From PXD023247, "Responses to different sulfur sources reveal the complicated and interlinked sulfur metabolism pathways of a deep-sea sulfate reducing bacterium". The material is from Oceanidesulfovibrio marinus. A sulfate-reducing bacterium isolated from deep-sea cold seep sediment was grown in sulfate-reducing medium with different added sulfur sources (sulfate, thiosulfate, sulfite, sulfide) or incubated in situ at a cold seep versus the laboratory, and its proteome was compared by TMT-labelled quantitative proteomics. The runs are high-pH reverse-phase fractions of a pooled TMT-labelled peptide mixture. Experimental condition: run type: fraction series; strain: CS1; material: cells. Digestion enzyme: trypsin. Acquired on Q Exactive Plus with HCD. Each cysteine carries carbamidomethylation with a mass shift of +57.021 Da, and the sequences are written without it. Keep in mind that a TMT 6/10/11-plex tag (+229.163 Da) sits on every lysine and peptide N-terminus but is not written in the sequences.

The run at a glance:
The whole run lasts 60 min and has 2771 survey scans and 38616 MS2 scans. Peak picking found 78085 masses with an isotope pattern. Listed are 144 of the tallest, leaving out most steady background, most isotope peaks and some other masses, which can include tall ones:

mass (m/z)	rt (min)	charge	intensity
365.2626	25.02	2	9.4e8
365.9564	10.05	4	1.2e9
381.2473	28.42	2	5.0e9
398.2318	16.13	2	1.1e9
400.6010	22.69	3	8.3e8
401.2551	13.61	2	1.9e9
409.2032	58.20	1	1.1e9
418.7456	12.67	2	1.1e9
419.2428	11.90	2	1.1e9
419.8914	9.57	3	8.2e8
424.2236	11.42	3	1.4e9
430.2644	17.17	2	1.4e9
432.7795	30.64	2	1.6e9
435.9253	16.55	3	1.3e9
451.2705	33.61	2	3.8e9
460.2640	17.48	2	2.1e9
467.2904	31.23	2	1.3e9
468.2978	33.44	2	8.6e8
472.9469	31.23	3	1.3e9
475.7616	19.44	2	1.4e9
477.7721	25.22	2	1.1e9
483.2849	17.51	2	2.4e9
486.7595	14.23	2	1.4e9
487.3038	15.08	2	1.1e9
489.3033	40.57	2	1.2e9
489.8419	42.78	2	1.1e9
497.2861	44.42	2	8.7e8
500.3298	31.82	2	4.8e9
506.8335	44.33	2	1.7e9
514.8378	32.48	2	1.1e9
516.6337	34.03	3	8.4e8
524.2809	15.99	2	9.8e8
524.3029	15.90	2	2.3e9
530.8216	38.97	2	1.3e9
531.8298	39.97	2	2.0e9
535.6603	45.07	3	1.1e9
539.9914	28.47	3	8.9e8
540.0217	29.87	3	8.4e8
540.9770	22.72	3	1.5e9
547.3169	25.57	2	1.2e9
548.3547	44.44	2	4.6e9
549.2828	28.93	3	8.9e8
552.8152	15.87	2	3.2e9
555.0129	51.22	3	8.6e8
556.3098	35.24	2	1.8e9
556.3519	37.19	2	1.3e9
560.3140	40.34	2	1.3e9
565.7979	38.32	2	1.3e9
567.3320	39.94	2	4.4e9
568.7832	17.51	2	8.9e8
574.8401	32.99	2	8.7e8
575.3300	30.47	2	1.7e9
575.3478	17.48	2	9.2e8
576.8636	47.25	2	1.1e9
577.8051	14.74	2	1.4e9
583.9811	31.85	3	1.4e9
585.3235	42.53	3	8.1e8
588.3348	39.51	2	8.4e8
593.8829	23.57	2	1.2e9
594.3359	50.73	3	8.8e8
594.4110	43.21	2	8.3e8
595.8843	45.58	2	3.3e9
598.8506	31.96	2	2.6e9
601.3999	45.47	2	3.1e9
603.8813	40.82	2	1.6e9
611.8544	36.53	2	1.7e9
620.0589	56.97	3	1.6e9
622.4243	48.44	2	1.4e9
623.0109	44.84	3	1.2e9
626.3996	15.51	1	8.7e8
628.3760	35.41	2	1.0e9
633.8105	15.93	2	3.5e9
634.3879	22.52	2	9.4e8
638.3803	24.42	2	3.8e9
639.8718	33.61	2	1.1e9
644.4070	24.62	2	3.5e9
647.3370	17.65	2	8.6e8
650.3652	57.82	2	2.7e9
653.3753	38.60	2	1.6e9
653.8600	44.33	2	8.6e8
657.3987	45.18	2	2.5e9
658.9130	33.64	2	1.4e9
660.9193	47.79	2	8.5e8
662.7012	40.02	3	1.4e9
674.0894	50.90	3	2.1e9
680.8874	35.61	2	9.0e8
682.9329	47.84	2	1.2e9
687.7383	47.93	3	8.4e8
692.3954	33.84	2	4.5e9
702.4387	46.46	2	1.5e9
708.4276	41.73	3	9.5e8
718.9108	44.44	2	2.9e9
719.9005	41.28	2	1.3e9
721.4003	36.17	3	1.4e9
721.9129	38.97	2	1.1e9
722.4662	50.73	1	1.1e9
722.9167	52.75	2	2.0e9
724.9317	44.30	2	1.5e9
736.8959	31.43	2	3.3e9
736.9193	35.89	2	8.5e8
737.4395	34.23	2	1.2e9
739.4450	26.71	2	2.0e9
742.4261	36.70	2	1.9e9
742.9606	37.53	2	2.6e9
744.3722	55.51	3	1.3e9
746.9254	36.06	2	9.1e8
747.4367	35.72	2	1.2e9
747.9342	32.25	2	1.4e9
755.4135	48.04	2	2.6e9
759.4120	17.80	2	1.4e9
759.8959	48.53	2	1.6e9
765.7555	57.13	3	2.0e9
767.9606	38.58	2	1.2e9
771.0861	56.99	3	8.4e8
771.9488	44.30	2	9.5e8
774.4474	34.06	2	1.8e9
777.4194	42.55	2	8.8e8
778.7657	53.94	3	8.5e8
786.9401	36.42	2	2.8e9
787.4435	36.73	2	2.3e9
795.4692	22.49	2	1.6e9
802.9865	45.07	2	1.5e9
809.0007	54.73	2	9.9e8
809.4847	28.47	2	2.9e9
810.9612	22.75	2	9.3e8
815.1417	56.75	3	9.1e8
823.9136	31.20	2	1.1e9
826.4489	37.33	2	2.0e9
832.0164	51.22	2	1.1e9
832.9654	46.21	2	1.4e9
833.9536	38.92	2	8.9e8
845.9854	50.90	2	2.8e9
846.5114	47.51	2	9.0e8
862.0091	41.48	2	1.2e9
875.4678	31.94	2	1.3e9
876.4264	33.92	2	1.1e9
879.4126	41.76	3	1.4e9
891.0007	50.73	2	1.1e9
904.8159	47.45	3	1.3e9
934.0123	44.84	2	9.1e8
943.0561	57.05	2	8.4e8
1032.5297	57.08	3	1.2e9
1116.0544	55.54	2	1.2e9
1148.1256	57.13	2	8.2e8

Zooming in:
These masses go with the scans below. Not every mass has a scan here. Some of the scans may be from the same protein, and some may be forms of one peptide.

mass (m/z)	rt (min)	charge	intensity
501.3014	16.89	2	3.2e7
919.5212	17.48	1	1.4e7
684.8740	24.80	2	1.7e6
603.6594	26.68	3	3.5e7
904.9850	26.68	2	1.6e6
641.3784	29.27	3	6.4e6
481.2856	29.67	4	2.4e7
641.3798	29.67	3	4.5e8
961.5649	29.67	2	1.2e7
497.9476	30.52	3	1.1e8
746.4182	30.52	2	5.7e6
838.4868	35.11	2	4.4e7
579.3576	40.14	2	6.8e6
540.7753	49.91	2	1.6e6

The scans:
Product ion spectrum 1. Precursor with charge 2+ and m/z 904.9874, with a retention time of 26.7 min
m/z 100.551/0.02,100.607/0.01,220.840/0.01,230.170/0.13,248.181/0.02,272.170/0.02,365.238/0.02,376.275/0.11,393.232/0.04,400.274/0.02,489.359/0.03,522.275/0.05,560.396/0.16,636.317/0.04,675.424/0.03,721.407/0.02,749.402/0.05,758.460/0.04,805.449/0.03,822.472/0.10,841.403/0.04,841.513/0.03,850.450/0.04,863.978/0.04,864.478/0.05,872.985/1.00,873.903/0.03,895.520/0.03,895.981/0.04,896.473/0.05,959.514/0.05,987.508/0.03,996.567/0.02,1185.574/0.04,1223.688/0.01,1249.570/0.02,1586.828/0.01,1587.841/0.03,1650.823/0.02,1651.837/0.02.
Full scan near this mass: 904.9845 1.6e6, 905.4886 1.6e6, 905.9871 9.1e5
Peaks accounted for:
intact tag: 230.170
a_1: 365.238
y_1: 376.275
b_1: 393.232
y_2: 489.359
b_2: 522.275
y_3: 560.396
b_3: 636.317
y_4: 675.424
a_4: 721.407
b_4: 749.402
y_5-CH4SO: 758.460
b_5: 850.450
p-CH4SO^2: 872.985
y_6-CH4SO: 895.520
p-H2O^2: 895.981
p-NH3^2: 896.473
y_6: 959.514
b_6: 987.508
y_7-CH4SO: 996.567
b_8-CH4SO: 1185.574
y_9-CH4SO: 1223.688
b_8: 1249.570
Proposed peptide: YENLTHM[Oxidation]DALK
P(correct): 0.99
Source protein: Uridylate kinase (pyrH, A0ABX6NEZ3)

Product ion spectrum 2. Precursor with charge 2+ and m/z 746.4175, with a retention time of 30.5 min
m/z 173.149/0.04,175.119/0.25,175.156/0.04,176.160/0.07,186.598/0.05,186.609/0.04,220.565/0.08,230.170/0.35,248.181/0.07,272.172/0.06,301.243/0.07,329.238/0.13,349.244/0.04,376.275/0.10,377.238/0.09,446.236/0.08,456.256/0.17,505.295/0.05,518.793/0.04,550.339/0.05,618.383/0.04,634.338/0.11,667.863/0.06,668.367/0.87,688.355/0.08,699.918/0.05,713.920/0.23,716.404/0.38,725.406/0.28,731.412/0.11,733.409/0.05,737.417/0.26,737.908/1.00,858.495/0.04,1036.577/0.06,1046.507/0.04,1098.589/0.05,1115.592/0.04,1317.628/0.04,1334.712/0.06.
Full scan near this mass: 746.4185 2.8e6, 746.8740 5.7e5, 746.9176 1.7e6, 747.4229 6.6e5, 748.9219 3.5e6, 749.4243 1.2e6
Peaks accounted for:
y_1: 175.119
intact tag: 230.170
y_2: 272.172
a_1: 349.244
b_1: 377.238
y_4: 456.256
b_3: 505.295
b_7^2: 518.793
b_4: 634.338
b_5: 733.409
p-H2O^2: 737.417
p-NH3^2: 737.908
y_7: 858.495
b_7: 1036.577
y_10: 1115.592
Proposed peptide: FGAEVFRPSPR
P(correct): 0.99
Source protein: NADH-quinone oxidoreductase subunit B (nuoB, A0A6P1ZN19)

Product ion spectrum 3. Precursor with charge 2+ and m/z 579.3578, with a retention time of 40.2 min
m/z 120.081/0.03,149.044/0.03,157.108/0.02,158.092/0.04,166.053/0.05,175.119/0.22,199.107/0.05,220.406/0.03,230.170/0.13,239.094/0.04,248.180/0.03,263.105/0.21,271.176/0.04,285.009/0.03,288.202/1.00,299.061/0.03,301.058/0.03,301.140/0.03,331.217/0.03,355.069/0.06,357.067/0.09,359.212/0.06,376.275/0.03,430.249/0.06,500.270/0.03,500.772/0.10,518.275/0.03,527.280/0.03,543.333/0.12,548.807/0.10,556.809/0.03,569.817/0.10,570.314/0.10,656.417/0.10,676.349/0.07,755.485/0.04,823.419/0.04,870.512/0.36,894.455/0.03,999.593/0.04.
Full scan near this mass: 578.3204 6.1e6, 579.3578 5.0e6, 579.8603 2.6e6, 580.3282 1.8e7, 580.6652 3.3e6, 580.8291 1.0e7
Peaks accounted for:
y_1-H2O: 157.108
y_1-NH3: 158.092
y_1: 175.119
intact tag: 230.170
y_2-NH3: 271.176
y_2: 288.202
a_1: 331.217
b_1: 359.212
b_2: 430.249
b_3: 543.333
b_4: 656.417
b_5: 755.485
b_6: 870.512
Proposed peptide: EALIVDLR
P(correct): 0.99
Source protein: DUF3391 domain-containing protein (E8L03_13455, A0ABX6NJQ5)

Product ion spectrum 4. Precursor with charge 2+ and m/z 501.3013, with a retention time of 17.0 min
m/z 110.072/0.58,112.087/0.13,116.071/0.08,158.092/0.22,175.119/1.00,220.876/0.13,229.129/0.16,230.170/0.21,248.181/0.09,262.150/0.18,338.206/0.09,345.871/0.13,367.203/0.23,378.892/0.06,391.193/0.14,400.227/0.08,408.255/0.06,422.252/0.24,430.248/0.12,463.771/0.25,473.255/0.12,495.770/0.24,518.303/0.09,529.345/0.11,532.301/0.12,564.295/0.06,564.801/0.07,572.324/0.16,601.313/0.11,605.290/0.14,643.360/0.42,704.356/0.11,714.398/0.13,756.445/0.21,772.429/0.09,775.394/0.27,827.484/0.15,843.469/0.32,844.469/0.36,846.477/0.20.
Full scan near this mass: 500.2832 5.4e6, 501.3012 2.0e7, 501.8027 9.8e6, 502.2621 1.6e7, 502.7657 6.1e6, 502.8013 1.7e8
Peaks accounted for:
Imm-R-NH3: 112.087
y_1-NH3: 158.092
y_1: 175.119
y_2-NH3: 229.129
intact tag: 230.170
b_3: 473.255
y_5: 529.345
b_4: 572.324
b_5: 643.360
b_6: 756.445
b_7: 827.484
Proposed peptide: GGEVALAR
P(correct): 0.95
Source protein: Anti-sigma factor antagonist (E8L03_19980, A0ABX6NLF7)

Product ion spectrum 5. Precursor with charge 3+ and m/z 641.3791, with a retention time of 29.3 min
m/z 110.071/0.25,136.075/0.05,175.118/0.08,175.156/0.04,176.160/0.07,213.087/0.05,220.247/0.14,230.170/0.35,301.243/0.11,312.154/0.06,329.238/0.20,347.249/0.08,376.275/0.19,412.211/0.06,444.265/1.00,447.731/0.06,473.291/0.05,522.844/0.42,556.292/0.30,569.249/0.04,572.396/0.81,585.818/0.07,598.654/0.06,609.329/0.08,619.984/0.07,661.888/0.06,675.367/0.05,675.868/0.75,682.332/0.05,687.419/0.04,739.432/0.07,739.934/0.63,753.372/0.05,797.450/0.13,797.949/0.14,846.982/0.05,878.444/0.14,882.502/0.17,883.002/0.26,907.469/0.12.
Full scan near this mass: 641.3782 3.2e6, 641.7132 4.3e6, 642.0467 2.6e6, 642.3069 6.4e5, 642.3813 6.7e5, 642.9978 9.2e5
Peaks accounted for:
Imm-Y: 136.075
internal DP: 213.087
intact tag: 230.170
a_1: 301.243
internal DPV: 312.154
b_1: 329.238
y_1: 376.275
b_2: 444.265
a_3: 473.291
y_5^2: 522.844
y_3: 572.396
y_7^2: 661.888
b_8^2: 675.868
y_4: 687.419
y_9^2: 739.934
y_10^2: 797.450
y_10^2 13C: 797.949
b_6: 878.444
Proposed peptide: VDGVYDKDPVK
P(correct): 0.99
Source protein: Uridylate kinase (pyrH, A0ABX6NEZ3)

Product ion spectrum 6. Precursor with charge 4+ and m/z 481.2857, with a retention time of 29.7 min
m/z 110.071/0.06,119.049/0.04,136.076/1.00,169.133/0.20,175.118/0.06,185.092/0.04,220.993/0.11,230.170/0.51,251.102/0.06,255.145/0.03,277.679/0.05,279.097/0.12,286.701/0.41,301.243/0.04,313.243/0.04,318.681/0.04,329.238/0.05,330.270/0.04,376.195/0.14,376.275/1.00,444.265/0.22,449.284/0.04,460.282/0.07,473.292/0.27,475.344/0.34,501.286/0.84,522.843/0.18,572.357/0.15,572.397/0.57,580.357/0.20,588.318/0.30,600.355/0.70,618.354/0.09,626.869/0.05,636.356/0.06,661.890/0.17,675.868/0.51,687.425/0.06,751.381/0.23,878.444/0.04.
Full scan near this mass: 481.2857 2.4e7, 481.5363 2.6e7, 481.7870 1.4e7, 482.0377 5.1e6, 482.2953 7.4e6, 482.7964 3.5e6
Same neutral mass as scan 5, at another charge and at about the same time. Recurring here: scan 5's b_2, b_6, b_8^2, y_1, y_3, y_4, y_5^2 and y_7^2.
Peaks accounted for:
Imm-Y: 136.076
intact tag: 230.170
internal YD-CO: 251.102
internal YD: 279.097
y_3^2: 286.701
a_1: 301.243
b_1: 329.238
y_1: 376.275
b_2: 444.265
a_3: 473.292
y_2: 475.344
b_3: 501.286
y_5^2: 522.843
a_4: 572.357
y_3: 572.397
y_6^2: 580.357
internal DKD: 588.318
b_4: 600.355
b_7^2: 618.354
internal YDK: 636.356
y_7^2: 661.890
b_8^2: 675.868
y_4: 687.425
internal YDKD: 751.381
b_6: 878.444
Proposed peptide: VDGVYDKDPVK
P(correct): 0.99
Source protein: Uridylate kinase (pyrH, A0ABX6NEZ3)

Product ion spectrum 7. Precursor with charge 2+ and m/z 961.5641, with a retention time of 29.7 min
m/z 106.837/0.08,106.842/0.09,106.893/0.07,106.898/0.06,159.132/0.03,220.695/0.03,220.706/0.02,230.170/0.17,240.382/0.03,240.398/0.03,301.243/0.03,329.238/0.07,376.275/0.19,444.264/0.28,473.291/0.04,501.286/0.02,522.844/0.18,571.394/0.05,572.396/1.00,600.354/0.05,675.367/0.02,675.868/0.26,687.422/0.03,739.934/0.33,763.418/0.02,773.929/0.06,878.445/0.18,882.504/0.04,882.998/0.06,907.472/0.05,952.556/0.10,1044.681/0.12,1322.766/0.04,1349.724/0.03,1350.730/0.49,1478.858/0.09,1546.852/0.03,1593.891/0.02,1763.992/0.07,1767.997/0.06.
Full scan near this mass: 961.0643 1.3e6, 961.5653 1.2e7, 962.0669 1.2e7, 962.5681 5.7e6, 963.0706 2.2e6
The same neutral mass as scan 6, at another charge and at about the same time. The peaks in common include scan 6's b_3, b_4, b_6, b_8^2, y_1, y_3, y_4 and y_5^2.
Peaks accounted for:
intact tag: 230.170
a_1: 301.243
b_1: 329.238
y_1: 376.275
b_2: 444.264
a_3: 473.291
b_3: 501.286
y_5^2: 522.844
y_3: 572.396
b_4: 600.354
b_8^2: 675.868
y_4: 687.422
y_9^2: 739.934
b_5: 763.418
b_10^2: 773.929
b_6: 878.445
p-H2O^2: 952.556
y_5: 1044.681
y_7: 1322.766
b_8: 1350.730
y_9: 1478.858
b_10: 1546.852
y_10: 1593.891
Proposed peptide: VDGVYDKDPVK
P(correct): 0.99
Source protein: Uridylate kinase (pyrH, A0ABX6NEZ3)

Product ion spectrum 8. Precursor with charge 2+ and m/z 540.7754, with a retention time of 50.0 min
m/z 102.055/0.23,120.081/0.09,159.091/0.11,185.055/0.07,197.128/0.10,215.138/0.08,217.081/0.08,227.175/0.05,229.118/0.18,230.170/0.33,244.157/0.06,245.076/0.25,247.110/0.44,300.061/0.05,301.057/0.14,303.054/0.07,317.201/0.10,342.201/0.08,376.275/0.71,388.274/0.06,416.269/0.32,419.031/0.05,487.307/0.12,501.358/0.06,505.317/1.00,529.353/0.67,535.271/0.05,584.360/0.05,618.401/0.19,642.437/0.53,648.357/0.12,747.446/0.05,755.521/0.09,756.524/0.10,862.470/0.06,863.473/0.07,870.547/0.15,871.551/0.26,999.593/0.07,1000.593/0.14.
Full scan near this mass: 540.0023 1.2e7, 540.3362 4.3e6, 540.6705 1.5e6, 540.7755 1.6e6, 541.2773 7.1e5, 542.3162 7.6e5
Peaks accounted for:
Imm-W: 159.091
intact tag: 230.170
y_2: 247.110
b_3: 535.271
b_4-CH4SO: 584.360
b_4: 648.357
Proposed peptide: AM[Oxidation]SLWPM
P(correct): 0.30
Source protein: NADH-quinone oxidoreductase subunit B (nuoB, A0A6P1ZN19), if the peptide is right

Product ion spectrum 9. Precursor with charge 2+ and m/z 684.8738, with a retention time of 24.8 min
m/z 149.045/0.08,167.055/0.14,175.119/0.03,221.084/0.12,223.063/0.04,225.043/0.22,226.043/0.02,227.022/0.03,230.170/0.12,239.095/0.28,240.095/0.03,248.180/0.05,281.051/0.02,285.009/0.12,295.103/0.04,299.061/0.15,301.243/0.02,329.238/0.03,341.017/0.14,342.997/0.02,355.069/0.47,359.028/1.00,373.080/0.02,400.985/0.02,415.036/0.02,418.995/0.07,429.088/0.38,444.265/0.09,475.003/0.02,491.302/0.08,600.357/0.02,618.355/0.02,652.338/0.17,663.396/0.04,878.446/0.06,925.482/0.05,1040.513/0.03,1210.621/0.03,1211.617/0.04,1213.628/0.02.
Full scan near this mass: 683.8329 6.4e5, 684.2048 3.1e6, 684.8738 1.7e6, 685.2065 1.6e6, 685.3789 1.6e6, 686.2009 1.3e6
Relative to scan 7, the neutral mass is about 553.38 Da lighter. The peaks in common include scan 7's b_1, b_2, b_4 and b_6. Moved by the same mass: that scan's y_5 to 491.302 (y_2 here), y_9 to 925.482 (y_6 here), y_10 to 1040.513 (y_7 here).
Peaks accounted for:
intact tag: 230.170
a_1: 301.243
b_1: 329.238
b_2: 444.265
y_2: 491.302
b_4: 600.357
b_7^2: 618.355
b_6: 878.446
y_6: 925.482
y_7: 1040.513
Proposed peptide: VDGVYDKD
P(correct): 0.85
Source protein: Uridylate kinase (pyrH, A0ABX6NEZ3)

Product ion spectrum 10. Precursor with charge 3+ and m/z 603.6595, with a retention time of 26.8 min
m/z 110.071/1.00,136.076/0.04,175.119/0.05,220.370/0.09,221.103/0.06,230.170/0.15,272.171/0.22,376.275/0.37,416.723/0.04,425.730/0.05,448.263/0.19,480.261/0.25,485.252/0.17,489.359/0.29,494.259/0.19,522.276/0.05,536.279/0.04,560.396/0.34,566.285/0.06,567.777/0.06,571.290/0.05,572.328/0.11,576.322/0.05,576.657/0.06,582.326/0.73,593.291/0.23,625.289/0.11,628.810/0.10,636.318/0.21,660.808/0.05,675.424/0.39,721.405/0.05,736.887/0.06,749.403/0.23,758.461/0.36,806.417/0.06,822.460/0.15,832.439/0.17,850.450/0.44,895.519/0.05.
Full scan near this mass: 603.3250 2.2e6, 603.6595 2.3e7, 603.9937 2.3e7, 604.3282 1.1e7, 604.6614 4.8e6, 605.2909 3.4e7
Same neutral mass as scan 1, at another charge and at about the same time. Recurring here: scan 1's b_2, b_3, b_4, b_5, y_1, y_2, y_3 and y_4.
Peaks accounted for:
Imm-H: 110.071
Imm-Y: 136.076
intact tag: 230.170
y_1: 376.275
y_6-CH4SO^2: 448.263
y_6^2: 480.261
b_6-H2O^2: 485.252
y_2: 489.359
b_6^2: 494.259
b_2: 522.276
y_3: 560.396
b_7^2: 567.777
p-CH4SO^3: 582.326
b_8^2: 625.289
b_3: 636.318
b_9^2: 660.808
y_4: 675.424
a_4: 721.405
b_4: 749.403
y_5-CH4SO: 758.461
y_5: 822.460
b_5-H2O: 832.439
b_5: 850.450
y_6-CH4SO: 895.519
Proposed peptide: YENLTHM[Oxidation]DALK
P(correct): 0.99
Source protein: Uridylate kinase (pyrH, A0ABX6NEZ3)

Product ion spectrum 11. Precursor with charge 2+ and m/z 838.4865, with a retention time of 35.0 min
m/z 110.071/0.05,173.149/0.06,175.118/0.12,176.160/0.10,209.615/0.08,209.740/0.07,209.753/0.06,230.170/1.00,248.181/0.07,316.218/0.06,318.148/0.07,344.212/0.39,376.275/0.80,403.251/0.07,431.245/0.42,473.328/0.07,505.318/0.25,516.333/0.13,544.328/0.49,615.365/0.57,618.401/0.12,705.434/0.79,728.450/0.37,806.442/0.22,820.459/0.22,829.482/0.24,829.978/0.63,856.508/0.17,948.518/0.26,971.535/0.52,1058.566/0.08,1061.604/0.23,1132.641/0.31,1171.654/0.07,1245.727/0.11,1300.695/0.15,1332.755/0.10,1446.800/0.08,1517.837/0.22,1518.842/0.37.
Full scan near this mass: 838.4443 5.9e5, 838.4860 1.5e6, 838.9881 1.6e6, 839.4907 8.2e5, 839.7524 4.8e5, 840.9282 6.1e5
Peaks accounted for:
intact tag: 230.170
a_1: 316.218
b_1: 344.212
y_1: 376.275
a_2: 403.251
b_2: 431.245
y_2: 505.318
a_3: 516.333
b_3: 544.328
b_4: 615.365
y_3: 618.401
y_4: 705.434
b_5: 728.450
y_5: 820.459
p-H2O^2: 829.482
p-NH3^2: 829.978
b_6: 856.508
y_6: 948.518
b_7: 971.535
b_8: 1058.566
y_7: 1061.604
y_8: 1132.641
b_9: 1171.654
y_9: 1245.727
b_10: 1300.695
y_10: 1332.755
Proposed peptide: NSLALQDSLEK
P(correct): 0.99
Source protein: Uridylate kinase (pyrH, A0ABX6NEZ3)

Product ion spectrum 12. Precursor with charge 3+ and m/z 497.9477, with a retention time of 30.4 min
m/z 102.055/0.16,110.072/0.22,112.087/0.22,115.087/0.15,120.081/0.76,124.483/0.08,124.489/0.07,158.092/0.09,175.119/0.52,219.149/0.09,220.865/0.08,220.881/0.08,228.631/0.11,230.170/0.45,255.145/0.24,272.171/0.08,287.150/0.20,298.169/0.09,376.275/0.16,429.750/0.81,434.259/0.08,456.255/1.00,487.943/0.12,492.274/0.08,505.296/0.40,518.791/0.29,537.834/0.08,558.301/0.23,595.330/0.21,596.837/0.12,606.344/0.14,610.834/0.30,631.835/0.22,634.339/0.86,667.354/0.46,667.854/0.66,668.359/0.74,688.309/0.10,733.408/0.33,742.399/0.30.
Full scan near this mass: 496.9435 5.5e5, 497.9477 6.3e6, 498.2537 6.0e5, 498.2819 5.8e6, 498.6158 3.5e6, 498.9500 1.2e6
Same neutral mass as scan 2, at another charge and at about the same time. Shared peaks include that scan's b_3, b_4, b_5, b_7^2, y_1, y_2 and y_4.
Peaks accounted for:
Imm-E: 102.055
Imm-R-NH3: 112.087
Imm-F: 120.081
y_1-NH3: 158.092
y_1: 175.119
y_4^2: 228.631
intact tag: 230.170
y_2-NH3: 255.145
y_2: 272.171
y_5-NH3^2: 298.169
y_7^2: 429.750
b_2: 434.259
y_4: 456.255
p-NH3^3: 492.274
b_3: 505.296
b_7^2: 518.791
y_10^2: 558.301
y_5-NH3: 595.330
a_4: 606.344
b_9^2: 610.834
b_4: 634.339
b_5: 733.408
y_6-NH3: 742.399
Proposed peptide: FGAEVFRPSPR
P(correct): 0.99
Source protein: NADH-quinone oxidoreductase subunit B (nuoB, A0A6P1ZN19)

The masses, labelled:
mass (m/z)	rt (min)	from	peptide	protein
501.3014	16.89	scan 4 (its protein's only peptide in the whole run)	GGEVALAR	Anti-sigma factor antagonist (A0ABX6NLF7) (rests on one peptide)
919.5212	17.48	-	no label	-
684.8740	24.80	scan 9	VDGVYDKD	pyrH
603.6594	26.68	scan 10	YENLTHM[Oxidation]DALK	pyrH
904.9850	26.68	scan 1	YENLTHM[Oxidation]DALK	pyrH
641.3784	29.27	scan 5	VDGVYDKDPVK	pyrH
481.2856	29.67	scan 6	VDGVYDKDPVK	pyrH
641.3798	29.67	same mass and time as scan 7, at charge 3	VDGVYDKDPVK	pyrH
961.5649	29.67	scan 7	VDGVYDKDPVK	pyrH
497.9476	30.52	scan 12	FGAEVFRPSPR	nuoB
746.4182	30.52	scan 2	FGAEVFRPSPR	nuoB
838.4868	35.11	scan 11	NSLALQDSLEK	pyrH
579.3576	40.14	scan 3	EALIVDLR	DUF3391 domain-containing protein (A0ABX6NJQ5)
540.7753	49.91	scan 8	AM[Oxidation]SLWPM (only a guess)	nuoB, if the peptide is right

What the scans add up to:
- Scans 1, 5, 6, 7, 9, 10 and 11: 4 peptides of Uridylate kinase (pyrH, A0ABX6NEZ3). These scans cover residues 84-94, 164-174 and 181-191 of its 239 residues.